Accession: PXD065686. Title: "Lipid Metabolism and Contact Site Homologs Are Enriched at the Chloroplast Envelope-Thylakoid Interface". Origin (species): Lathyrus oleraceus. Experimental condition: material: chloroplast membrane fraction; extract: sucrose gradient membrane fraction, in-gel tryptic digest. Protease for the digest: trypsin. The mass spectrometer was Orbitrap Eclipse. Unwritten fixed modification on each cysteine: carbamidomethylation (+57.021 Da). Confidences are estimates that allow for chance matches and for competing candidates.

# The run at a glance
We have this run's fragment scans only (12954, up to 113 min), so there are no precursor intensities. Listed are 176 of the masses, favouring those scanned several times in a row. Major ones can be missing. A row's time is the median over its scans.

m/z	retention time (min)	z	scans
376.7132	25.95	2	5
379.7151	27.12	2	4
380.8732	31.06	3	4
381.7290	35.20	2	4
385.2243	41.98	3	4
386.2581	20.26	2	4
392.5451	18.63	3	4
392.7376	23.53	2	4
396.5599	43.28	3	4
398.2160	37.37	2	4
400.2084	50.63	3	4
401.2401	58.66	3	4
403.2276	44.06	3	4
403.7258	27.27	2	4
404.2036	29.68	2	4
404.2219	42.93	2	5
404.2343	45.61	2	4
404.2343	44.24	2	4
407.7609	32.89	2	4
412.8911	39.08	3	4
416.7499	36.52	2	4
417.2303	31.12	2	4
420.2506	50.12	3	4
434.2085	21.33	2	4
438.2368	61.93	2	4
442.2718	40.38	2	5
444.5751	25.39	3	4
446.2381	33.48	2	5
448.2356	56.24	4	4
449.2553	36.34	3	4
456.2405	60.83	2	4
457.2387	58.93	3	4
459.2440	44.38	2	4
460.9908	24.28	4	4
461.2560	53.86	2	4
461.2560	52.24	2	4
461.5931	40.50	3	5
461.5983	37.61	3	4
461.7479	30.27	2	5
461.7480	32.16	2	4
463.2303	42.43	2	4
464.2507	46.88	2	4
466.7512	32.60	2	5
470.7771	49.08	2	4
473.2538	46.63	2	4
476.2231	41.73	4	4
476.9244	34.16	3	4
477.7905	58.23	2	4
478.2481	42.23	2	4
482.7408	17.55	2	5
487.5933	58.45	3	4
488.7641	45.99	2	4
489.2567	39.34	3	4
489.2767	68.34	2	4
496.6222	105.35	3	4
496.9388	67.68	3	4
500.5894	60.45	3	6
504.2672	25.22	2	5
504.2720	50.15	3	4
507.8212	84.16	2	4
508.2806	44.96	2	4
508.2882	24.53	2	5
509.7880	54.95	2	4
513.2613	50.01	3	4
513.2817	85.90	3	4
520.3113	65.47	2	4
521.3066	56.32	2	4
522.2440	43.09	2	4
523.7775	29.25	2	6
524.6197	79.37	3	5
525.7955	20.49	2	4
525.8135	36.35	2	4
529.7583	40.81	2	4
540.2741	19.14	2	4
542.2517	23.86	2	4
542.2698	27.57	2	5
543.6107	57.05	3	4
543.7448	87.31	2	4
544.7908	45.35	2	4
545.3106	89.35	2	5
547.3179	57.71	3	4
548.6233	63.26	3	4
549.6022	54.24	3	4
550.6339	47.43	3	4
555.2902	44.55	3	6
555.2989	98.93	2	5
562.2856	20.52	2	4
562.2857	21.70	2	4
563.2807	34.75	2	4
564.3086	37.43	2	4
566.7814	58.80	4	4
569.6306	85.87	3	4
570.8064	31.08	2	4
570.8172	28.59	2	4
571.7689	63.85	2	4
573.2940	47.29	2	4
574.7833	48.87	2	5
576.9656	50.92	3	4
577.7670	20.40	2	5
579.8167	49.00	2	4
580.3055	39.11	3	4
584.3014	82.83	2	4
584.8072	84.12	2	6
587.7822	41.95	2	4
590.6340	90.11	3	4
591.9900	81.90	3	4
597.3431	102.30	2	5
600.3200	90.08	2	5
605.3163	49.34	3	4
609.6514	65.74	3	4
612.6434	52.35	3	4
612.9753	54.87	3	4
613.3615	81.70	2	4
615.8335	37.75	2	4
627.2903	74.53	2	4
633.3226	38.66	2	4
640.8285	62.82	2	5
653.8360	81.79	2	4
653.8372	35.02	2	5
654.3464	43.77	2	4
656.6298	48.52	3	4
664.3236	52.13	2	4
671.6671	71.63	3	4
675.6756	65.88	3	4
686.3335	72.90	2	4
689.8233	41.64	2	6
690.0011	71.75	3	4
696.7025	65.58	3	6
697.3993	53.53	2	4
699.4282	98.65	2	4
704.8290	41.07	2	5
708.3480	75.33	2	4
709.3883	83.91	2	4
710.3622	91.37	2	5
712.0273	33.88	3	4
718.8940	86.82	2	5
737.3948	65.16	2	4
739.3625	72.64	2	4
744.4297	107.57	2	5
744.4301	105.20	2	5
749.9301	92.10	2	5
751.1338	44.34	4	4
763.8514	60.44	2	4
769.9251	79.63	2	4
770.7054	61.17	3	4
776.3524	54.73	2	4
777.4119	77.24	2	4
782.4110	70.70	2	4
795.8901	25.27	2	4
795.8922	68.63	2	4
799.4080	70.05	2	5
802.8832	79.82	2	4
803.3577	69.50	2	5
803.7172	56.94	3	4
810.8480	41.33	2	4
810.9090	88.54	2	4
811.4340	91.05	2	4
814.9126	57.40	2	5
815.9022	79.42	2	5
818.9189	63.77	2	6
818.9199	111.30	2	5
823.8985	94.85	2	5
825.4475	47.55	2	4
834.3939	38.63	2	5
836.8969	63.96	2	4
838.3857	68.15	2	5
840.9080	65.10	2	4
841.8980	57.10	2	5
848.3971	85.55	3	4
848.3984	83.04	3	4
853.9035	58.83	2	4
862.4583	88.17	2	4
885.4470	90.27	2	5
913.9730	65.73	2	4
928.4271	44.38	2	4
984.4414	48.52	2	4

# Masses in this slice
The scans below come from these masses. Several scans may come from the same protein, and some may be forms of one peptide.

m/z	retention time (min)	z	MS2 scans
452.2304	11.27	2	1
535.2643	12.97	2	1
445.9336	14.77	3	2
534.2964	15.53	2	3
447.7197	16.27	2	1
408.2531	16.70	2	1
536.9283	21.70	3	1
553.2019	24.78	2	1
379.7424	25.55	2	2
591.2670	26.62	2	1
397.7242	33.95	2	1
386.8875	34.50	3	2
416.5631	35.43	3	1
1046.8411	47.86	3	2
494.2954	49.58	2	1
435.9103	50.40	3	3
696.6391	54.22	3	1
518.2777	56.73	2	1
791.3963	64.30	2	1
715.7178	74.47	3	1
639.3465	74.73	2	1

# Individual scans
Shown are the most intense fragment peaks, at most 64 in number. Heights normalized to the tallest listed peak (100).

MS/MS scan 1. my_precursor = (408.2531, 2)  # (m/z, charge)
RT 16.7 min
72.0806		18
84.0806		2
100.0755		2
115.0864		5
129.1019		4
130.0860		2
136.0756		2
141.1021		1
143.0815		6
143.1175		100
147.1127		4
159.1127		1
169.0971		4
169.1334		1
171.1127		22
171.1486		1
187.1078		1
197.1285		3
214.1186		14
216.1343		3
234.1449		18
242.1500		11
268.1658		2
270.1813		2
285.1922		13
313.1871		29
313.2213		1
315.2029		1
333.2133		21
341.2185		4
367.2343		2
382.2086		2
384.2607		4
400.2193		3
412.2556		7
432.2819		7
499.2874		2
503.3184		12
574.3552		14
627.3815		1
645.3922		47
Interpretation: AVAAAVVSK
Reliability: high
Peak assignments:
m/z 147.1127: y(1)
m/z 234.1449: y(2)
m/z 333.2133: y(3)
m/z 432.2819: y(4)
m/z 503.3184: y(5)
m/z 574.3552: y(6)
m/z 645.3922: y(7)
m/z 171.1127: b(2)
m/z 242.1500: b(3)
m/z 313.1871: b(4)
m/z 129.1019: y(1)-18
m/z 130.0860: y(1)-17
m/z 216.1343: y(2)-18
m/z 315.2029: y(3)-18
m/z 627.3815: y(7)-18
m/z 143.1175: a(2)
m/z 285.1922: a(4)
m/z 115.0864: AA-28 internal
m/z 143.0815: AA internal
m/z 159.1127: VS-28 internal
m/z 169.0971: VS-18 internal
m/z 187.1078: VS internal
m/z 214.1186: AAA internal
m/z 270.1813: AVV internal
m/z 341.2185: AAVV internal
m/z 72.0806: Imm-V
m/z 84.0806: Imm-K-17

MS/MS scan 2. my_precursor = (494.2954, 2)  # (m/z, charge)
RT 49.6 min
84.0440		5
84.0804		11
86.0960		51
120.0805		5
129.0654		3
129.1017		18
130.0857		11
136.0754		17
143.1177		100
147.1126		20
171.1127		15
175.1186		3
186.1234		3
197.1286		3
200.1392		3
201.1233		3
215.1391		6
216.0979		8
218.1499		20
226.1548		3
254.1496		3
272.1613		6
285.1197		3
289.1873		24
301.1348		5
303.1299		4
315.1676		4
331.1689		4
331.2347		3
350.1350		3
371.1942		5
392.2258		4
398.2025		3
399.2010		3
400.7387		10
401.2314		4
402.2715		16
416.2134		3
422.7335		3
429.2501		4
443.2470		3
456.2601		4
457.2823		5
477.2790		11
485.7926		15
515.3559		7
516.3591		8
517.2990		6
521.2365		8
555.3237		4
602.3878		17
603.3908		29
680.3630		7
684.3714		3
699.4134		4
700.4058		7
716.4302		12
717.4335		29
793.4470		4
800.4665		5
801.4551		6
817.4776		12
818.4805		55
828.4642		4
Interpretation: GLTNSLLAAK
Reliability: high
Peak assignments:
m/z 147.1126: y(1)
m/z 218.1499: y(2)
m/z 289.1873: y(3)
m/z 402.2715: y(4)
m/z 515.3559: y(5)
m/z 602.3878: y(6)
m/z 716.4302: y(7)
m/z 817.4776: y(8)
m/z 171.1127: b(2)
m/z 272.1613: b(3)
m/z 129.1017: y(1)-18
m/z 130.0857: y(1)-17
m/z 200.1392: y(2)-18
m/z 201.1233: y(2)-17
m/z 254.1496: b(3)-18
m/z 143.1177: a(2)
m/z 197.1286: LT-18 internal
m/z 215.1391: LT internal
m/z 216.0979: TN internal
m/z 285.1197: TNS-18 internal
m/z 303.1299: TNS internal
m/z 315.1676: NSL internal
m/z 416.2134: LTNS internal
m/z 84.0804: Imm-K-17
m/z 86.0960: Imm-L/I

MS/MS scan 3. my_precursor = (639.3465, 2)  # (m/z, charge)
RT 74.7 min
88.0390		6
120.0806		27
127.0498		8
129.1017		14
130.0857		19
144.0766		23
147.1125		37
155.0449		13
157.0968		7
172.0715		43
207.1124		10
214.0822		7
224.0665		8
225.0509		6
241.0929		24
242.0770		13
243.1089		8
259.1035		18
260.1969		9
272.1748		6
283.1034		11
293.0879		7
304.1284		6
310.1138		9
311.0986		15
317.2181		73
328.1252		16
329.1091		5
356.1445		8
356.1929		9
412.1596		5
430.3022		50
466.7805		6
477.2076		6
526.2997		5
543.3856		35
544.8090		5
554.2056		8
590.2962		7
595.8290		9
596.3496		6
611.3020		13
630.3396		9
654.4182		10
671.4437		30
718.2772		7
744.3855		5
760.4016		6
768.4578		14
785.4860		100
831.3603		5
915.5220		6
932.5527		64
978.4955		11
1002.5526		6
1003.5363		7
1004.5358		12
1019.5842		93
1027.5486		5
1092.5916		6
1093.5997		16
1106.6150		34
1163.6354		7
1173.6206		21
Interpretation: NGSSFNQLLGIK
Reliability: high
Peak assignments:
m/z 147.1125: y(1)
m/z 260.1969: y(2)
m/z 317.2181: y(3)
m/z 430.3022: y(4)
m/z 543.3856: y(5)
m/z 671.4437: y(6)
m/z 785.4860: y(7)
m/z 932.5527: y(8)
m/z 466.7805: y(8)^2
m/z 1019.5842: y(9)
m/z 1106.6150: y(10)
m/z 1163.6354: y(11)
m/z 172.0715: b(2)
m/z 259.1035: b(3)
m/z 129.1017: y(1)-18
m/z 130.0857: y(1)-17
m/z 654.4182: y(6)-17
m/z 768.4578: y(7)-17
m/z 915.5220: y(8)-17
m/z 1002.5526: y(9)-17
m/z 544.8090: y(10)-18^2
m/z 155.0449: b(2)-17
m/z 241.0929: b(3)-18
m/z 242.0770: b(3)-17
m/z 328.1252: b(4)-18
m/z 329.1091: b(4)-17
m/z 718.2772: b(7)-17
m/z 831.3603: b(8)-17
m/z 144.0766: a(2)
m/z 630.3396: precursor-18^2
m/z 243.1089: NQ internal
m/z 356.1929: NQL internal
m/z 477.2076: SFNQ internal
m/z 120.0806: Imm-F

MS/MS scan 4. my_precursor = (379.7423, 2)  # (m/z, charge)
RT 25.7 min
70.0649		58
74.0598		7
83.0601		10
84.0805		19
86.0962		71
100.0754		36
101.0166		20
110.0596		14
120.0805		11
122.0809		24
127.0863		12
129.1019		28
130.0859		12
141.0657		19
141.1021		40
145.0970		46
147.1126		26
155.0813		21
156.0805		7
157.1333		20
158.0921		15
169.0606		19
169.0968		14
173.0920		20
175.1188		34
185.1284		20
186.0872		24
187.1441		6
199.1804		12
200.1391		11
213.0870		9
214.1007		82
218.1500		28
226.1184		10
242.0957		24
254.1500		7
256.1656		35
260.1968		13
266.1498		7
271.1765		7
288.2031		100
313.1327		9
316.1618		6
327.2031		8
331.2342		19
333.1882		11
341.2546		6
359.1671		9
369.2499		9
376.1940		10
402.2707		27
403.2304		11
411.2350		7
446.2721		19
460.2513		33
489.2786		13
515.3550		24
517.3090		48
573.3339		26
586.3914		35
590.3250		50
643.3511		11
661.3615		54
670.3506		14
Interpretation: ATALALAK
Reliability: high
Peak assignments:
m/z 147.1126: y(1)
m/z 218.1500: y(2)
m/z 331.2342: y(3)
m/z 402.2707: y(4)
m/z 515.3550: y(5)
m/z 586.3914: y(6)
m/z 173.0920: b(2)
m/z 129.1019: y(1)-18
m/z 130.0859: y(1)-17
m/z 200.1391: y(2)-18
m/z 155.0813: b(2)-18
m/z 226.1184: b(3)-18
m/z 145.0970: a(2)
m/z 256.1656: ALA internal
m/z 369.2499: ALAL internal
m/z 74.0598: Imm-T
m/z 84.0805: Imm-K-17
m/z 86.0962: Imm-L/I

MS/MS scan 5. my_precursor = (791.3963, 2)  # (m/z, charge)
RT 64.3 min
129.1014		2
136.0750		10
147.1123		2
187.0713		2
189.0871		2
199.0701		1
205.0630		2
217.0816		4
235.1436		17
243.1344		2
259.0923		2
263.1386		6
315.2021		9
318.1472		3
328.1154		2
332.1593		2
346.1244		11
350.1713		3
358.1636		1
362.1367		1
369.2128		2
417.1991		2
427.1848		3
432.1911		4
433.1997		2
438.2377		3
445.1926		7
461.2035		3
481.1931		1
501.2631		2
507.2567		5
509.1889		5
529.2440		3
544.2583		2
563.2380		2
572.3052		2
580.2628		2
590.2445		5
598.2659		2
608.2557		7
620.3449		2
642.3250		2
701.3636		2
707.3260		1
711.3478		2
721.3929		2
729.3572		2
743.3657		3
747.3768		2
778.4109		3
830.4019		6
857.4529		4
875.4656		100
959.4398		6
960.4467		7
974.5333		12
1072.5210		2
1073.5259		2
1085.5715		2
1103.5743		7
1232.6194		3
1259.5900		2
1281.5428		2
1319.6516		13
Interpretation: VYSEEVPGTLCSLK
Reliability: high
Peak assignments:
m/z 147.1123: y(1)
m/z 507.2567: y(4)
m/z 620.3449: y(5)
m/z 721.3929: y(6)
m/z 778.4109: y(7)
m/z 875.4656: y(8)
m/z 438.2377: y(8)^2
m/z 974.5333: y(9)
m/z 1103.5743: y(10)
m/z 1232.6194: y(11)
m/z 1319.6516: y(12)
m/z 263.1386: b(2)
m/z 350.1713: b(3)
m/z 608.2557: b(5)
m/z 707.3260: b(6)
m/z 129.1014: y(1)-18
m/z 857.4529: y(8)-18
m/z 1085.5715: y(10)-18
m/z 332.1593: b(3)-18
m/z 461.2035: b(4)-18
m/z 590.2445: b(5)-18
m/z 235.1436: a(2)
m/z 580.2628: a(5)
m/z 189.0871: SE-28 internal
m/z 199.0701: SE-18 internal
m/z 217.0816: SE internal
m/z 259.0923: EE internal
m/z 328.1154: SEE-18 internal
m/z 346.1244: SEE internal
m/z 358.1636: EEV internal
m/z 369.2128: PGTL internal
m/z 432.1911: GTLC internal
m/z 445.1926: SEEV internal
m/z 509.1889: YSEE internal
m/z 529.2440: PGTLC internal
m/z 136.0750: Imm-Y

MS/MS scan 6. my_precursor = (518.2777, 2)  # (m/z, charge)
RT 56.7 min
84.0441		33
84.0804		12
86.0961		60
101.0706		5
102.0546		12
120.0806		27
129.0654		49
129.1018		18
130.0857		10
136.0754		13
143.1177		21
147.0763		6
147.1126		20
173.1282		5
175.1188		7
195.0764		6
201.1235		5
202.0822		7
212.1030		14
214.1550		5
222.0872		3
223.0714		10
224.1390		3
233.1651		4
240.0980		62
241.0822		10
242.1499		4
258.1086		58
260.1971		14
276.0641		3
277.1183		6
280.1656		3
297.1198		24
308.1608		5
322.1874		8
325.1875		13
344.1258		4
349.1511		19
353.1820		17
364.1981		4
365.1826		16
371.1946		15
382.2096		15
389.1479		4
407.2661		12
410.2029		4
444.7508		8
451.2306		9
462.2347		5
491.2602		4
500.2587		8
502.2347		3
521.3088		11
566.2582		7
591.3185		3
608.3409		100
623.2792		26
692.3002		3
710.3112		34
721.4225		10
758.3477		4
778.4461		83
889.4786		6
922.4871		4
Interpretation: EQGISNFLK
Reliability: high
Peak assignments:
m/z 147.1126: y(1)
m/z 260.1971: y(2)
m/z 407.2661: y(3)
m/z 521.3088: y(4)
m/z 608.3409: y(5)
m/z 721.4225: y(6)
m/z 778.4461: y(7)
m/z 258.1086: b(2)
m/z 129.1018: y(1)-18
m/z 130.0857: y(1)-17
m/z 591.3185: y(5)-17
m/z 889.4786: y(8)-17
m/z 444.7508: y(8)-18^2
m/z 240.0980: b(2)-18
m/z 241.0822: b(2)-17
m/z 297.1198: b(3)-18
m/z 410.2029: b(4)-18
m/z 758.3477: b(7)-18
m/z 102.0546: a(1)
m/z 173.1282: IS-28 internal
m/z 201.1235: IS internal
m/z 202.0822: SN internal
m/z 349.1511: SNF internal
m/z 462.2347: ISNF internal
m/z 84.0441: Imm-E-18
m/z 84.0804: Imm-K-17
m/z 86.0961: Imm-L/I
m/z 101.0706: Imm-Q
m/z 120.0806: Imm-F

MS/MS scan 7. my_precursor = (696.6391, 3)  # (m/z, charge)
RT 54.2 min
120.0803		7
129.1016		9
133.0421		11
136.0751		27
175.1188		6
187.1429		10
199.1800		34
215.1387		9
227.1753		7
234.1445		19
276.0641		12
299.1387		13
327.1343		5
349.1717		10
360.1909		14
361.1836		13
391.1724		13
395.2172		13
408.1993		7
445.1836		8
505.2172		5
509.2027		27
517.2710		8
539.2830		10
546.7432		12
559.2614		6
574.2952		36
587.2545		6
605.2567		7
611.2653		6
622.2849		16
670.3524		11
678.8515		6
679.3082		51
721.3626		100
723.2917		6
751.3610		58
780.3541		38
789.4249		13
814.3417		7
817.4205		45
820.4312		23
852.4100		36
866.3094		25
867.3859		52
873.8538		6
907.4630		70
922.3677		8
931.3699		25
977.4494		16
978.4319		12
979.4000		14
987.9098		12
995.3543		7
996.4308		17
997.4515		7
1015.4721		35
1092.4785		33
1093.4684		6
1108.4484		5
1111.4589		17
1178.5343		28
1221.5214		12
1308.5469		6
Interpretation: LLDRDGFCDESTGLCDSK
Reliability: high
Peak assignments:
m/z 234.1445: y(2)
m/z 349.1717: y(3)
m/z 509.2027: y(4)
m/z 622.2849: y(5)
m/z 679.3082: y(6)
m/z 780.3541: y(7)
m/z 867.3859: y(8)
m/z 996.4308: y(9)
m/z 1111.4589: y(10)
m/z 873.8538: y(15)^2
m/z 931.3699: y(16)^2
m/z 987.9098: y(17)^2
m/z 227.1753: b(2)
m/z 670.3524: b(6)
m/z 817.4205: b(7)
m/z 977.4494: b(8)
m/z 1092.4785: b(9)
m/z 546.7432: b(9)^2
m/z 1221.5214: b(10)
m/z 611.2653: b(10)^2
m/z 1308.5469: b(11)
m/z 129.1016: y(1)-18
m/z 605.2567: y(5)-17
m/z 979.4000: y(9)-17
m/z 922.3677: y(16)-18^2
m/z 199.1800: a(2)
m/z 789.4249: a(7)
m/z 276.0641: CD internal
m/z 120.0803: Imm-F
m/z 133.0421: Imm-C(cam)
Likely interfering peptide: LTYYTPDYQTK (2+), giving b(2) 215.1387, y(4) 539.2830, y(6) 751.3610, y(7) 852.4100, y(8) 1015.4721, y(9) 1178.5343

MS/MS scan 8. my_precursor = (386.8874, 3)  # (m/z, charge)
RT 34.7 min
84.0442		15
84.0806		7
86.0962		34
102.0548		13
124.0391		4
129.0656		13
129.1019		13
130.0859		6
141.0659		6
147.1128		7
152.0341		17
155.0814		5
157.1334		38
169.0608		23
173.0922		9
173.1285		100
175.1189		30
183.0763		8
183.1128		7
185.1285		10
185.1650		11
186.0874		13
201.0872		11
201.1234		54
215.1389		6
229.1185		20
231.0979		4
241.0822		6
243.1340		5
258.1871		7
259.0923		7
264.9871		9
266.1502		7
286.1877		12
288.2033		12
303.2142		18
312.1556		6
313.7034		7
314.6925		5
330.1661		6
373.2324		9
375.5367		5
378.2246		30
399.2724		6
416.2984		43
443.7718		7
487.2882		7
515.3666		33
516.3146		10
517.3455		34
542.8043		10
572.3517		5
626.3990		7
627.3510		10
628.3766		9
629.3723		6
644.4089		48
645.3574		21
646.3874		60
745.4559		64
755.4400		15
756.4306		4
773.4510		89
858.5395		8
Interpretation: GQSIEEVLRK
Reliability: high
Peak assignments:
m/z 147.1128: y(1)
m/z 303.2142: y(2)
m/z 416.2984: y(3)
m/z 515.3666: y(4)
m/z 258.1871: y(4)^2
m/z 644.4089: y(5)
m/z 773.4510: y(6)
m/z 443.7718: y(7)^2
m/z 487.2882: y(8)^2
m/z 186.0874: b(2)
m/z 129.1019: y(1)-18
m/z 130.0859: y(1)-17
m/z 286.1877: y(2)-17
m/z 399.2724: y(3)-17
m/z 626.3990: y(5)-18
m/z 313.7034: y(5)-18^2
m/z 755.4400: y(6)-18
m/z 756.4306: y(6)-17
m/z 378.2246: y(6)-18^2
m/z 542.8043: y(9)-17^2
m/z 169.0608: b(2)-17
m/z 312.1556: SIE-18 internal
m/z 330.1661: SIE internal
m/z 84.0442: Imm-E-18
m/z 84.0806: Imm-K-17
m/z 86.0962: Imm-L/I
m/z 102.0548: Imm-E
Likely interfering peptide: VEAIVETIKR (3+), giving y(1) 175.1189, b(2) 229.1185, y(4) 517.3455, y(5) 646.3874, y(6) 745.4559, y(7) 858.5395

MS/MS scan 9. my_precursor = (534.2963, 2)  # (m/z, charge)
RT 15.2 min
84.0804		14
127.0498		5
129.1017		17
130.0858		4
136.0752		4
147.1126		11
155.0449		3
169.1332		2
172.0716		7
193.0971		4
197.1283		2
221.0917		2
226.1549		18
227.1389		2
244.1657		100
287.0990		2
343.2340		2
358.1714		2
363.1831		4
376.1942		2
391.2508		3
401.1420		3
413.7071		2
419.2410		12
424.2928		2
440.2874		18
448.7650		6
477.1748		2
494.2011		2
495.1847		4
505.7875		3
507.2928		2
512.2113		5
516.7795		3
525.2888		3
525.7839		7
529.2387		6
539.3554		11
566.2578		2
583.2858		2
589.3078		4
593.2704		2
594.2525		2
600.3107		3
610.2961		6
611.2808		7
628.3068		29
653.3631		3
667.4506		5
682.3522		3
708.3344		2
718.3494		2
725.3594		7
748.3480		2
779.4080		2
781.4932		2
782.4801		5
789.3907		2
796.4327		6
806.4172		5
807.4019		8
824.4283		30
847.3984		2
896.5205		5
Interpretation: GNN(+0.98)NKVPVPK
Reliability: high
Peak assignments:
m/z 147.1126: y(1)
m/z 244.1657: y(2)
m/z 343.2340: y(3)
m/z 440.2874: y(4)
m/z 539.3554: y(5)
m/z 667.4506: y(6)
m/z 781.4932: y(7)
m/z 391.2508: y(7)^2
m/z 896.5205: y(8)
m/z 448.7650: y(8)^2
m/z 505.7875: y(9)^2
m/z 172.0716: b(2)
m/z 287.0990: b(3)
m/z 401.1420: b(4)
m/z 529.2387: b(5)
m/z 628.3068: b(6)
m/z 725.3594: b(7)
m/z 363.1831: b(7)^2
m/z 824.4283: b(8)
m/z 129.1017: y(1)-18
m/z 130.0858: y(1)-17
m/z 226.1549: y(2)-18
m/z 227.1389: y(2)-17
m/z 155.0449: b(2)-17
m/z 512.2113: b(5)-17
m/z 610.2961: b(6)-18
m/z 611.2808: b(6)-17
m/z 708.3344: b(7)-17
m/z 806.4172: b(8)-18
m/z 807.4019: b(8)-17
m/z 600.3107: a(6)
m/z 796.4327: a(8)
m/z 525.2888: precursor-18^2
m/z 525.7839: precursor-17^2
m/z 169.1332: VP-28 internal
m/z 197.1283: VP internal
m/z 358.1714: N(+0.98)NK internal
m/z 424.2928: KVPV internal
m/z 84.0804: Imm-K-17

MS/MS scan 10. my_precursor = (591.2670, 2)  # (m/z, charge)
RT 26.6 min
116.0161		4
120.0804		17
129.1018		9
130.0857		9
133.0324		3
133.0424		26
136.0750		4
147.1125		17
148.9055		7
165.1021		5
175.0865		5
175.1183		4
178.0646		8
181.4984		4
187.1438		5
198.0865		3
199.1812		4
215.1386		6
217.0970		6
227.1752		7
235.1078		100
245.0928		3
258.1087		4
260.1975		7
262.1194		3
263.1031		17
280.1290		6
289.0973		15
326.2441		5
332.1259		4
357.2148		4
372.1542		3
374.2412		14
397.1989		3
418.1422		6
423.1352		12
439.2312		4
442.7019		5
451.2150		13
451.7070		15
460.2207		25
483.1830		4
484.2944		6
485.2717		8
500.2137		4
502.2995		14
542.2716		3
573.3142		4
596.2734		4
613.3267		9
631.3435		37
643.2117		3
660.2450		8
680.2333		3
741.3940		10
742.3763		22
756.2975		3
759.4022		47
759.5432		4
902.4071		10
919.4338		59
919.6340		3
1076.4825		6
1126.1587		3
Interpretation: DFCQEQNIK
Reliability: high
Peak assignments:
m/z 147.1125: y(1)
m/z 260.1975: y(2)
m/z 374.2412: y(3)
m/z 502.2995: y(4)
m/z 631.3435: y(5)
m/z 759.4022: y(6)
m/z 919.4338: y(7)
m/z 460.2207: y(7)^2
m/z 263.1031: b(2)
m/z 423.1352: b(3)
m/z 680.2333: b(5)
m/z 129.1018: y(1)-18
m/z 130.0857: y(1)-17
m/z 357.2148: y(3)-17
m/z 485.2717: y(4)-17
m/z 613.3267: y(5)-18
m/z 741.3940: y(6)-18
m/z 742.3763: y(6)-17
m/z 902.4071: y(7)-17
m/z 451.2150: y(7)-18^2
m/z 451.7070: y(7)-17^2
m/z 245.0928: b(2)-18
m/z 235.1078: a(2)
m/z 258.1087: QE internal
m/z 289.0973: CQ internal
m/z 372.1542: EQN internal
m/z 418.1422: CQE internal
m/z 500.2137: QEQN internal
m/z 120.0804: Imm-F
m/z 133.0424: Imm-C(cam)

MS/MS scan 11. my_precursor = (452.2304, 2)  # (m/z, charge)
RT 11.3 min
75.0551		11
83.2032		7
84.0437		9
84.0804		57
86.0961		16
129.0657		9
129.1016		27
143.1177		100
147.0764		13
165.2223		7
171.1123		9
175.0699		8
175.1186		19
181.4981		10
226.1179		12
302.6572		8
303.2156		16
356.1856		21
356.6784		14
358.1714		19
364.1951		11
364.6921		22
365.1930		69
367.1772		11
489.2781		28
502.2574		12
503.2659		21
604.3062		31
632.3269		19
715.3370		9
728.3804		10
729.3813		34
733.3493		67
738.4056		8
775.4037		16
Interpretation: GIEDGEKR
Reliability: high
Peak assignments:
m/z 175.1186: y(1)
m/z 303.2156: y(2)
m/z 489.2781: y(4)
m/z 604.3062: y(5)
m/z 302.6572: y(5)^2
m/z 733.3493: y(6)
m/z 367.1772: y(6)^2
m/z 171.1123: b(2)
m/z 715.3370: y(6)-18
m/z 358.1714: y(6)-18^2
m/z 143.1177: a(2)
m/z 84.0437: Imm-E-18
m/z 84.0804: Imm-K-17
m/z 86.0961: Imm-L/I

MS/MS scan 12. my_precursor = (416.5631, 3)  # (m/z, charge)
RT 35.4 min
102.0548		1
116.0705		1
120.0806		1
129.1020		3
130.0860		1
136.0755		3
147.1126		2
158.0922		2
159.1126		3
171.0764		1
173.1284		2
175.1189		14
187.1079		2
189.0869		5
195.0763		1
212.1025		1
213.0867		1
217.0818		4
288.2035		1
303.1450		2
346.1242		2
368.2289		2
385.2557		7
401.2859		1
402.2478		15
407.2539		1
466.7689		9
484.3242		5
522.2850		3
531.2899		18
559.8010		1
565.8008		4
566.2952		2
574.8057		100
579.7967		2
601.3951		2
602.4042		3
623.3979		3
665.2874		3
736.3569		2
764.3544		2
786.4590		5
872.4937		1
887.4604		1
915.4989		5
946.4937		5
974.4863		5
Interpretation: VSEEYRVPLR
Reliability: high
Peak assignments:
m/z 175.1189: y(1)
m/z 288.2035: y(2)
m/z 385.2557: y(3)
m/z 484.3242: y(4)
m/z 402.2478: y(6)^2
m/z 466.7689: y(7)^2
m/z 531.2899: y(8)^2
m/z 574.8057: y(9)^2
m/z 187.1079: b(2)
m/z 764.3544: b(6)
m/z 158.0922: y(1)-17
m/z 368.2289: y(3)-17
m/z 623.3979: y(5)-17
m/z 786.4590: y(6)-17
m/z 915.4989: y(7)-17
m/z 522.2850: y(8)-18^2
m/z 565.8008: y(9)-18^2
m/z 566.2952: y(9)-17^2
m/z 159.1126: a(2)
m/z 736.3569: a(6)
m/z 189.0869: SE-28 internal
m/z 217.0818: SE internal
m/z 346.1242: SEE internal
m/z 102.0548: Imm-E
m/z 136.0755: Imm-Y

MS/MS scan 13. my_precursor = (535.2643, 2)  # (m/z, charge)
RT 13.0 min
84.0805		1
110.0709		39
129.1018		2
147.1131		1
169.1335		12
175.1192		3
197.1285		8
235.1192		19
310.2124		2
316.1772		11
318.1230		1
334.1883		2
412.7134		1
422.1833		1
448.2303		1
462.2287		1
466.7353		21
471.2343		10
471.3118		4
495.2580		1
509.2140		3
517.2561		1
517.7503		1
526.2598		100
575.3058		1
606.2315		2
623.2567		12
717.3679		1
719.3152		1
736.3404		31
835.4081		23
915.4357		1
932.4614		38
Interpretation: HPVINSSCR
Reliability: high
Peak assignments:
m/z 175.1192: y(1)
m/z 422.1833: y(3)
m/z 509.2140: y(4)
m/z 623.2567: y(5)
m/z 736.3404: y(6)
m/z 835.4081: y(7)
m/z 932.4614: y(8)
m/z 466.7353: y(8)^2
m/z 235.1192: b(2)
m/z 334.1883: b(3)
m/z 318.1230: y(2)-17
m/z 606.2315: y(5)-17
m/z 719.3152: y(6)-17
m/z 915.4357: y(8)-17
m/z 316.1772: b(3)-18
m/z 717.3679: b(7)-18
m/z 526.2598: precursor-18^2
m/z 169.1335: PV-28 internal
m/z 197.1285: PV internal
m/z 310.2124: PVI internal
m/z 110.0709: Imm-H

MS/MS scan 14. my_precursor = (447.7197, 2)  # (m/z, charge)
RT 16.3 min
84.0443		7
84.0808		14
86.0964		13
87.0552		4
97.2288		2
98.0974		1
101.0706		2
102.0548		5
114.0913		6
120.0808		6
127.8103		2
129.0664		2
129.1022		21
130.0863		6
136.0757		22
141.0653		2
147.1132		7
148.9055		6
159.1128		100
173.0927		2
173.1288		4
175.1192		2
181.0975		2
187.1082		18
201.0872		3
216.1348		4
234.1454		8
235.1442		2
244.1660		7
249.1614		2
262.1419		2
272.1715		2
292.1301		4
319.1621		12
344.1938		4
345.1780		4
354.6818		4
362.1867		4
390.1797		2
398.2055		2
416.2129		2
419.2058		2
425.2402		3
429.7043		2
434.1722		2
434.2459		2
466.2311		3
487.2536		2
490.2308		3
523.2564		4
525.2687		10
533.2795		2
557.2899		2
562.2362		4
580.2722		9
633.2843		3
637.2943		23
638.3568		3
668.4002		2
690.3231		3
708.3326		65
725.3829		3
Interpretation: SVAGGGFGDK
Reliability: high
Peak assignments:
m/z 147.1132: y(1)
m/z 262.1419: y(2)
m/z 319.1621: y(3)
m/z 466.2311: y(4)
m/z 523.2564: y(5)
m/z 580.2722: y(6)
m/z 637.2943: y(7)
m/z 708.3326: y(8)
m/z 187.1082: b(2)
m/z 129.1022: y(1)-18
m/z 130.0863: y(1)-17
m/z 690.3231: y(8)-18
m/z 159.1128: a(2)
m/z 101.0706: AG-28 internal
m/z 129.0664: AG internal
m/z 84.0808: Imm-K-17
m/z 120.0808: Imm-F
Likely interfering peptide: SKAEAESLYQSK (3+), giving b(2) 216.1348, y(2) 234.1454, b(4) 416.2129, b(5) 487.2536, y(4) 525.2687, y(5) 638.3568, y(6) 725.3829

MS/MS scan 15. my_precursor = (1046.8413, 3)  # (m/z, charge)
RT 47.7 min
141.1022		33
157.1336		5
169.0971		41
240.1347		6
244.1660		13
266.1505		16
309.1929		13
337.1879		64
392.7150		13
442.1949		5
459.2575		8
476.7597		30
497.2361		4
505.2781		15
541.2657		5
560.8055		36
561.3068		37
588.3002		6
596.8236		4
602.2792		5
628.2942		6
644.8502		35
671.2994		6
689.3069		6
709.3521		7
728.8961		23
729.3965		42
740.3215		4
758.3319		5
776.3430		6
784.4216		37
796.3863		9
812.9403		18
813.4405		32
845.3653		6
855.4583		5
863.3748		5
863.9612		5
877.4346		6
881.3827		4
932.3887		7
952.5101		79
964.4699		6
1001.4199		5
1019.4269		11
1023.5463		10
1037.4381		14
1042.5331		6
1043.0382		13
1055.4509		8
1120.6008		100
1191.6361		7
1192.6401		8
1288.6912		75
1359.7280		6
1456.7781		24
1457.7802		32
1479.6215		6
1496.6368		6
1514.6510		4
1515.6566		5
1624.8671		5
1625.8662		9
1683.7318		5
Interpretation: ALSSSSSSSSSSPSSSTPAPAPAPAPAPVESQPK
Reliability: fairly high
Peak assignments:
m/z 244.1660: y(2)
m/z 459.2575: y(4)
m/z 588.3002: y(5)
m/z 784.4216: y(7)
m/z 392.7150: y(7)^2
m/z 855.4583: y(8)
m/z 952.5101: y(9)
m/z 476.7597: y(9)^2
m/z 1023.5463: y(10)
m/z 1120.6008: y(11)
m/z 560.8055: y(11)^2
m/z 1191.6361: y(12)
m/z 1288.6912: y(13)
m/z 644.8502: y(13)^2
m/z 1359.7280: y(14)
m/z 1456.7781: y(15)
m/z 728.8961: y(15)^2
m/z 1624.8671: y(17)
m/z 812.9403: y(17)^2
m/z 1042.5331: y(22)^2
m/z 881.3827: b(10)
m/z 1055.4509: b(12)
m/z 1514.6510: b(17)
m/z 602.2792: b(7)-18
m/z 689.3069: b(8)-18
m/z 776.3430: b(9)-18
m/z 863.3748: b(10)-18
m/z 1037.4381: b(12)-18
m/z 1496.6368: b(17)-18
m/z 157.1336: a(2)
m/z 141.1022: PA-28 internal
m/z 169.0971: PA internal
m/z 240.1347: APA internal
m/z 266.1505: PAP internal
m/z 337.1879: PAPA internal
m/z 442.1949: ESQP internal
m/z 505.2781: PAPAPA internal
m/z 541.2657: PVESQ internal
m/z 561.3068: y(11)^2+i
m/z 813.4405: y(17)^2+i
m/z 1043.0382: y(22)^2+i
m/z 1192.6401: y(12)+i
m/z 1457.7802: y(15)+i
m/z 1515.6566: b(17)+i
m/z 1625.8662: y(17)+i

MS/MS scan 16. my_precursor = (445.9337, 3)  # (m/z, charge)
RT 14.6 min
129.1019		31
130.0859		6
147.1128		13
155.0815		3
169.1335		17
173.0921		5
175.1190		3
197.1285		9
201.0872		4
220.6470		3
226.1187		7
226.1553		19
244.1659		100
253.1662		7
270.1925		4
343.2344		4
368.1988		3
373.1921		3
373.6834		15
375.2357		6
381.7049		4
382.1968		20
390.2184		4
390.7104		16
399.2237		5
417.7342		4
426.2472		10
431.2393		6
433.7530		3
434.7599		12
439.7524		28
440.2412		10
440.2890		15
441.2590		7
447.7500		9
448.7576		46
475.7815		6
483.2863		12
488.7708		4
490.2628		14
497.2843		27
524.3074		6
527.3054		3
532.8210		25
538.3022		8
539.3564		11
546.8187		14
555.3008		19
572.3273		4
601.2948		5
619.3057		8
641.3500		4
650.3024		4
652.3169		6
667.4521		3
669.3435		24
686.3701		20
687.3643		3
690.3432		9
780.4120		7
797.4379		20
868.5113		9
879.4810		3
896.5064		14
Compared with scan 9, this peptide measures about 268.20 Da heavier. The peaks in common include that scan's y(1), y(2), y(3), y(4), y(5) and y(6). Moved by the same mass, divided by the ion's charge: that scan's b(3) to 555.3008 (b(5) here), b(4) to 669.3435 (b(6) here), b(5) to 797.4379 (b(7) here), b(6) to 896.5064 (b(8) here), b(7)^2 to 497.2843 (b(9)^2 here).
Interpretation: LRGNNNKVPVPK
Reliability: high
Peak assignments:
m/z 147.1128: y(1)
m/z 244.1659: y(2)
m/z 343.2344: y(3)
m/z 440.2890: y(4)
m/z 220.6470: y(4)^2
m/z 539.3564: y(5)
m/z 667.4521: y(6)
m/z 270.1925: b(2)
m/z 441.2590: b(4)
m/z 555.3008: b(5)
m/z 669.3435: b(6)
m/z 797.4379: b(7)
m/z 399.2237: b(7)^2
m/z 896.5064: b(8)
m/z 448.7576: b(8)^2
m/z 497.2843: b(9)^2
m/z 546.8187: b(10)^2
m/z 129.1019: y(1)-18
m/z 130.0859: y(1)-17
m/z 226.1553: y(2)-18
m/z 253.1662: b(2)-17
m/z 652.3169: b(6)-17
m/z 780.4120: b(7)-17
m/z 390.2184: b(7)-18^2
m/z 390.7104: b(7)-17^2
m/z 879.4810: b(8)-17
m/z 439.7524: b(8)-18^2
m/z 440.2412: b(8)-17^2
m/z 488.7708: b(9)-17^2
m/z 538.3022: b(10)-17^2
m/z 527.3054: a(5)
m/z 641.3500: a(6)
m/z 868.5113: a(8)
m/z 169.1335: VP-28 internal
m/z 197.1285: VP internal
Likely interfering peptide: EAAEDSLR (2+), giving y(1) 175.1190, b(2) 201.0872, y(3) 375.2357, y(4) 490.2628, y(5) 619.3057, y(6) 690.3432

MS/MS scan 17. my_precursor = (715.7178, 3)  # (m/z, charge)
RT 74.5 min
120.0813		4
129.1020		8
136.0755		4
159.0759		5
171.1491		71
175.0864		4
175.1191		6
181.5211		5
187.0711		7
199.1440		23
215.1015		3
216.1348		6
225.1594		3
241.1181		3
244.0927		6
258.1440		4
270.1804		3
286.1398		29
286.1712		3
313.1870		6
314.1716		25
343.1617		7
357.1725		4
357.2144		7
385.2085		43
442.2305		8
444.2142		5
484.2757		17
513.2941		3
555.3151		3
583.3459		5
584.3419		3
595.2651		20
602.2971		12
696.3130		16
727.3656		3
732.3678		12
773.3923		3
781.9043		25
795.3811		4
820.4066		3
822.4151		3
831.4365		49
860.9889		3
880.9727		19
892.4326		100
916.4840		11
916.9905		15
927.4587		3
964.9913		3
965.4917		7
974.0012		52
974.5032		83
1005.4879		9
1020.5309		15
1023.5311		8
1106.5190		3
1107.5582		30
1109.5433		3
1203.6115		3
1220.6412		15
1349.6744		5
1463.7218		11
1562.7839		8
Interpretation: VVDAVVVNELSKPVTPYCR
Reliability: high
Peak assignments:
m/z 175.1191: y(1)
m/z 595.2651: y(4)
m/z 696.3130: y(5)
m/z 795.3811: y(6)
m/z 892.4326: y(7)
m/z 1020.5309: y(8)
m/z 1107.5582: y(9)
m/z 1220.6412: y(10)
m/z 1349.6744: y(11)
m/z 1463.7218: y(12)
m/z 732.3678: y(12)^2
m/z 1562.7839: y(13)
m/z 781.9043: y(13)^2
m/z 831.4365: y(14)^2
m/z 880.9727: y(15)^2
m/z 916.4840: y(16)^2
m/z 974.0012: y(17)^2
m/z 1023.5311: y(18)^2
m/z 199.1440: b(2)
m/z 314.1716: b(3)
m/z 385.2085: b(4)
m/z 484.2757: b(5)
m/z 583.3459: b(6)
m/z 1203.6115: y(10)-17
m/z 773.3923: y(13)-17^2
m/z 964.9913: y(17)-18^2
m/z 965.4917: y(17)-17^2
m/z 171.1491: a(2)
m/z 286.1712: a(3)
m/z 357.2144: a(4)
m/z 159.0759: DA-28 internal
m/z 187.0711: DA internal
m/z 215.1015: VD internal
m/z 216.1348: SK internal
m/z 244.0927: NE internal
m/z 270.1804: AVV internal
m/z 286.1398: VDA internal
m/z 313.1870: VVN internal
m/z 343.1617: VNE internal
m/z 442.2305: VVNE internal
m/z 136.0755: Imm-Y
m/z 916.9905: y(16)^2+i
m/z 974.5032: y(17)^2+i

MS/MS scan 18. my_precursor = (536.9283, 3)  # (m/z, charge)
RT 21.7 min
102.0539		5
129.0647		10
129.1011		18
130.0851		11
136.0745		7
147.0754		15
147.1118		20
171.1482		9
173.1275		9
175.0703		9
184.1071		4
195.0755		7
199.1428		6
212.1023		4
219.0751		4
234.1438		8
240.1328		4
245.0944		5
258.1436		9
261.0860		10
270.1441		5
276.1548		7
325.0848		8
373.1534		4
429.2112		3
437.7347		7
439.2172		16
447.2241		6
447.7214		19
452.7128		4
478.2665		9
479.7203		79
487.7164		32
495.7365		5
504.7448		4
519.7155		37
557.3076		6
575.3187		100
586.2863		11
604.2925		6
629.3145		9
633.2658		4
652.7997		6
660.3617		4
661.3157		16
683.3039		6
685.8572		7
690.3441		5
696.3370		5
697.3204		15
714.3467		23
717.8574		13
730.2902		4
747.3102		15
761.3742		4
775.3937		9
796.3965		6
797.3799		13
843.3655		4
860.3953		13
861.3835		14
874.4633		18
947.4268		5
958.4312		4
Interpretation: SSLNNQM(+15.99)KDPPFSK
Reliability: high
Peak assignments:
m/z 147.1118: y(1)
m/z 234.1438: y(2)
m/z 478.2665: y(4)
m/z 575.3187: y(5)
m/z 690.3441: y(6)
m/z 604.2925: y(10)^2
m/z 661.3157: y(11)^2
m/z 717.8574: y(12)^2
m/z 761.3742: y(13)^2
m/z 175.0703: b(2)
m/z 129.1011: y(1)-18
m/z 130.0851: y(1)-17
m/z 557.3076: y(5)-18
m/z 629.3145: y(11)-64^2
m/z 652.7997: y(11)-17^2
m/z 685.8572: y(12)-64^2
m/z 270.1441: b(3)-18
m/z 147.0754: a(2)
m/z 429.2112: SLNN internal
Likely interfering peptide: NPM(+15.99)QFYEK (2+), giving b(2) 212.1023, y(2) 276.1548, y(3) 439.2172, y(4) 586.2863, y(5) 714.3467, y(6) 861.3835, y(7) 958.4312

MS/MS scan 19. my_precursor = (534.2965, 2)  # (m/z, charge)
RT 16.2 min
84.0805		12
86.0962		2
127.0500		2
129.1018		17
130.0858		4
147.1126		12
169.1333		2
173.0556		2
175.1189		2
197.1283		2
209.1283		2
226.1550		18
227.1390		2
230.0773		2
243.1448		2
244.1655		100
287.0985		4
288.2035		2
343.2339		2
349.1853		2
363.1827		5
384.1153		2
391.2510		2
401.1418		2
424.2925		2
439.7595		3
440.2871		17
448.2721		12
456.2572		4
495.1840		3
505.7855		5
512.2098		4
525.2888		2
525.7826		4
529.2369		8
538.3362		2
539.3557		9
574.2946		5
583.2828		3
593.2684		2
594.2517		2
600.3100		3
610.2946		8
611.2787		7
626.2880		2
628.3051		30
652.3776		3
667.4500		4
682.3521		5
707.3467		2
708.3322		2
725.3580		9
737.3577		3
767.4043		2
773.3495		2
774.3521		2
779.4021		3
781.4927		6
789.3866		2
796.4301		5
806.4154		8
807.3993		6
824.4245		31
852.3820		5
Same precursor as scan 9. A modification may sit on another residue here, which would move the fragments between the two sites. The peaks in common include that scan's y(2), y(3), y(4), y(5), y(6), y(7), y(7)^2 and y(9)^2.
Interpretation: GN(+0.98)NNKVPVPK
Reliability: high
Peak assignments:
m/z 147.1126: y(1)
m/z 244.1655: y(2)
m/z 343.2339: y(3)
m/z 440.2871: y(4)
m/z 539.3557: y(5)
m/z 667.4500: y(6)
m/z 781.4927: y(7)
m/z 391.2510: y(7)^2
m/z 448.2721: y(8)^2
m/z 505.7855: y(9)^2
m/z 173.0556: b(2)
m/z 287.0985: b(3)
m/z 401.1418: b(4)
m/z 529.2369: b(5)
m/z 628.3051: b(6)
m/z 725.3580: b(7)
m/z 363.1827: b(7)^2
m/z 824.4245: b(8)
m/z 129.1018: y(1)-18
m/z 130.0858: y(1)-17
m/z 226.1550: y(2)-18
m/z 227.1390: y(2)-17
m/z 439.7595: y(8)-17^2
m/z 384.1153: b(4)-17
m/z 512.2098: b(5)-17
m/z 610.2946: b(6)-18
m/z 611.2787: b(6)-17
m/z 707.3467: b(7)-18
m/z 708.3322: b(7)-17
m/z 806.4154: b(8)-18
m/z 807.3993: b(8)-17
m/z 600.3100: a(6)
m/z 796.4301: a(8)
m/z 525.2888: precursor-18^2
m/z 525.7826: precursor-17^2
m/z 169.1333: VP-28 internal
m/z 197.1283: VP internal
m/z 230.0773: N(+0.98)N internal
m/z 243.1448: NK internal
m/z 424.2925: KVPV internal
m/z 456.2572: NNKV internal
m/z 84.0805: Imm-K-17

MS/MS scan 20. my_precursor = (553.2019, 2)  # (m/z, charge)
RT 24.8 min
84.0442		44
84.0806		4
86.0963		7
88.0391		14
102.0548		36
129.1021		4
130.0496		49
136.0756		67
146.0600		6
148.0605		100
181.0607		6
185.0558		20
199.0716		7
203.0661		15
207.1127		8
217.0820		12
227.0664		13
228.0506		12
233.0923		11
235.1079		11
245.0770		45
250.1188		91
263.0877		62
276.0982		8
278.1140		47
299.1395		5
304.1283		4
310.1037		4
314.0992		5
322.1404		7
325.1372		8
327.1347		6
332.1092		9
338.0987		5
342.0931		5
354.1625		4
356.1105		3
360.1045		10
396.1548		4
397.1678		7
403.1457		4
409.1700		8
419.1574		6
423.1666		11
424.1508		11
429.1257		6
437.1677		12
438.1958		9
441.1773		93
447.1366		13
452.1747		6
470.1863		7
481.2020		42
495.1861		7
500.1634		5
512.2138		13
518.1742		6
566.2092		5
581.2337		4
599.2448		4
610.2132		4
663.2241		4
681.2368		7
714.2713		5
Interpretation: NYYASDEDE
Reliability: high
Peak assignments:
m/z 148.0605: y(1)
m/z 263.0877: y(2)
m/z 278.1140: b(2)
m/z 441.1773: b(3)
m/z 512.2138: b(4)
m/z 599.2448: b(5)
m/z 714.2713: b(6)
m/z 130.0496: y(1)-18
m/z 245.0770: y(2)-18
m/z 423.1666: b(3)-18
m/z 424.1508: b(3)-17
m/z 495.1861: b(4)-17
m/z 581.2337: b(5)-18
m/z 250.1188: a(2)
m/z 185.0558: SD-18 internal
m/z 203.0661: SD internal
m/z 207.1127: YA-28 internal
m/z 235.1079: YA internal
m/z 299.1395: YY-28 internal
m/z 304.1283: YAS-18 internal
m/z 314.0992: SDE-18 internal
m/z 322.1404: YAS internal
m/z 327.1347: YY internal
m/z 332.1092: SDE internal
m/z 342.0931: DED-18 internal
m/z 360.1045: DED internal
m/z 403.1457: ASDE internal
m/z 437.1677: YASD internal
m/z 447.1366: SDED internal
m/z 84.0442: Imm-E-18
m/z 88.0391: Imm-D
m/z 102.0548: Imm-E
m/z 136.0756: Imm-Y

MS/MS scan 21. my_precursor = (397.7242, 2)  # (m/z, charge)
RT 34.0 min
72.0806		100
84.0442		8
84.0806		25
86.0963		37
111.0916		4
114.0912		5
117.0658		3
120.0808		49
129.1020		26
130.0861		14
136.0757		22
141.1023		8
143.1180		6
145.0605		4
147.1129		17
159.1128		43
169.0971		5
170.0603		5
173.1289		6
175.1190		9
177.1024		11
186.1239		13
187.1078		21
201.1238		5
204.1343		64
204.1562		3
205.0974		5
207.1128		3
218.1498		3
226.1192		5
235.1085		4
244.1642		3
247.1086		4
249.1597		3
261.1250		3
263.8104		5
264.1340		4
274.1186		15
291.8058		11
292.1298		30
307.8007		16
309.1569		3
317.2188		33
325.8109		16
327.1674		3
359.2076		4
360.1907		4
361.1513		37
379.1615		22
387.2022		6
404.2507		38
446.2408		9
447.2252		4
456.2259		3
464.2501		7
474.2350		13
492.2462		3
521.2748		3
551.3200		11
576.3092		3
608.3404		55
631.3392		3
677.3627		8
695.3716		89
Interpretation: VSGFSIGK
Reliability: high
Peak assignments:
m/z 147.1129: y(1)
m/z 204.1343: y(2)
m/z 317.2188: y(3)
m/z 404.2507: y(4)
m/z 551.3200: y(5)
m/z 608.3404: y(6)
m/z 695.3716: y(7)
m/z 187.1078: b(2)
m/z 129.1020: y(1)-18
m/z 130.0861: y(1)-17
m/z 186.1239: y(2)-18
m/z 677.3627: y(7)-18
m/z 169.0971: b(2)-18
m/z 226.1192: b(3)-18
m/z 159.1128: a(2)
m/z 117.0658: SG-28 internal
m/z 145.0605: SG internal
m/z 173.1289: SI-28 internal
m/z 177.1024: GF-28 internal
m/z 201.1238: SI internal
m/z 205.0974: GF internal
m/z 207.1128: FS-28 internal
m/z 235.1085: FS internal
m/z 274.1186: SGF-18 internal
m/z 292.1298: SGF internal
m/z 379.1615: SGFS internal
m/z 72.0806: Imm-V
m/z 84.0806: Imm-K-17
m/z 86.0963: Imm-L/I
m/z 120.0808: Imm-F

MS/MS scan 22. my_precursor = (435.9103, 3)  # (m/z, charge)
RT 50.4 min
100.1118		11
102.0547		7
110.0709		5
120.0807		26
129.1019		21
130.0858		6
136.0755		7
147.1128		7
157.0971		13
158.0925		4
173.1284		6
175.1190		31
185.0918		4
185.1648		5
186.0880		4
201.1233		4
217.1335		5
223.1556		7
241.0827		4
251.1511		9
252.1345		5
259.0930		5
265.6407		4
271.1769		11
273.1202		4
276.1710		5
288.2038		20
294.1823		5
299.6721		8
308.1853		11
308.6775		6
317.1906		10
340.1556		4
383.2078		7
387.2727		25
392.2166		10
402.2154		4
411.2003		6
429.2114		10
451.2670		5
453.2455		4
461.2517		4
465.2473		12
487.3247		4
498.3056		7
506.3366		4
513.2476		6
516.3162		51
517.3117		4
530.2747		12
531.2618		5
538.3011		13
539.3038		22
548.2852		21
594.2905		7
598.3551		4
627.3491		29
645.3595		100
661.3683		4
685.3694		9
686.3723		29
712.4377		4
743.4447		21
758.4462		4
Interpretation: FKGQSIEEVLR
Reliability: high
Peak assignments:
m/z 175.1190: y(1)
m/z 288.2038: y(2)
m/z 387.2727: y(3)
m/z 516.3162: y(4)
m/z 645.3595: y(5)
m/z 758.4462: y(6)
m/z 276.1710: b(2)
m/z 461.2517: b(4)
m/z 548.2852: b(5)
m/z 661.3683: b(6)
m/z 158.0925: y(1)-17
m/z 271.1769: y(2)-17
m/z 498.3056: y(4)-18
m/z 627.3491: y(5)-18
m/z 530.2747: b(5)-18
m/z 531.2618: b(5)-17
m/z 265.6407: b(5)-18^2
m/z 173.1284: SI-28 internal
m/z 186.0880: GQ internal
m/z 201.1233: SI internal
m/z 241.0827: EE-18 internal
m/z 259.0930: EE internal
m/z 273.1202: GQS internal
m/z 102.0547: Imm-E
m/z 120.0807: Imm-F

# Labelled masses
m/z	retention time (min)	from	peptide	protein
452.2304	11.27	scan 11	GIEDGEKR	Myelin-associated oligodendrocyte basic protein (A0A9D5ATV1)
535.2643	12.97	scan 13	HPVINSSCR	Dihydrolipoamide acetyltransferase component of pyruvate dehydrogenase complex (A0A9D5A927)
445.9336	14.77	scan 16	LRGNNNKVPVPK	Uncharacterized protein (A0A9D5B7S8)
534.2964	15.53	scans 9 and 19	GN(+0.98)NNKVPVPK	Uncharacterized protein (A0A9D5B7S8)
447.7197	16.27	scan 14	SVAGGGFGDK	Uncharacterized protein (A0A9D5A003)
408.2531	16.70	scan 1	AVAAAVVSK	Dihydrolipoamide acetyltransferase component of pyruvate dehydrogenase complex (A0A9D5A927)
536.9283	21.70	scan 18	SSLNNQM(+15.99)KDPPFSK	Sister chromatid cohesion protein 1 (A0A9D4WI47)
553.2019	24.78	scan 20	NYYASDEDE	Uncharacterized protein (A0A9D5A426)
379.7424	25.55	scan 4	ATALALAK	Dihydrolipoamide acetyltransferase component of pyruvate dehydrogenase complex (A0A9D5A927)
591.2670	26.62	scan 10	DFCQEQNIK	3-isopropylmalate dehydratase large subunit (A0A9D4W7R0)
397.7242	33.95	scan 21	VSGFSIGK	Transmembrane protein (A0A9D5BDN5)
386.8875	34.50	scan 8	GQSIEEVLRK	Uncharacterized protein (A0A9D5A426)
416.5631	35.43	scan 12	VSEEYRVPLR	Small ribosomal subunit protein uS9c (A0A9D4W0X8)
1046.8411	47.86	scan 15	ALSSSSSSSSSSPSSSTPAPAPAPAPAPVESQPK	Dihydrolipoamide acetyltransferase component of pyruvate dehydrogenase complex (A0A9D5A927)
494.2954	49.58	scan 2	GLTNSLLAAK	Uncharacterized protein (A0A9D5A003)
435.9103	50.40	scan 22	FKGQSIEEVLR	Uncharacterized protein (A0A9D5A426)
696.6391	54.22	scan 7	LLDRDGFCDESTGLCDSK	Thylakoid lumenal protein TL20.3, chloroplastic (A0A9D4YLC0)
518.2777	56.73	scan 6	EQGISNFLK	NADH dehydrogenase [ubiquinone] 1 alpha subcomplex subunit 6 (A0A9D4XIP4)
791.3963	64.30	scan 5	VYSEEVPGTLCSLK	Transmembrane protein (A0A9D5BDN5)
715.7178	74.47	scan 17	VVDAVVVNELSKPVTPYCR	Iron-binding zinc finger CDGSH type domain-containing protein (A0A9D5BJR6)
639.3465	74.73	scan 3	NGSSFNQLLGIK	Chlorophyll synthase, chloroplastic (A0A9D5B443)

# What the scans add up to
- Scans 1, 4, 13 and 15: 4 peptides of Dihydrolipoamide acetyltransferase component of pyruvate dehydrogenase complex (KIW84_065047, A0A9D5A927). These scans cover residues 127-160, 162-170 and 302-318 of its 466 residues.
- Scans 2 and 14: 2 peptides of Uncharacterized protein (KIW84_076871, A0A9D5A003). These scans cover residues 43-52 and 277-286 of its 436 residues.
- Scans 5 and 21: 2 peptides of Transmembrane protein (KIW84_010389, A0A9D5BDN5). These scans cover residues 115-128 and 148-155 of its 172 residues.
- Scans 8, 20 and 22: 3 peptides of Uncharacterized protein (KIW84_061211, A0A9D5A426). These scans cover residues 145-156 and 289-297 of its 297 residues.
- Scans 9, 16 and 19: 2 peptides of Uncharacterized protein (KIW84_024496, A0A9D5B7S8). These scans cover residues 152-163 of its 172 residues.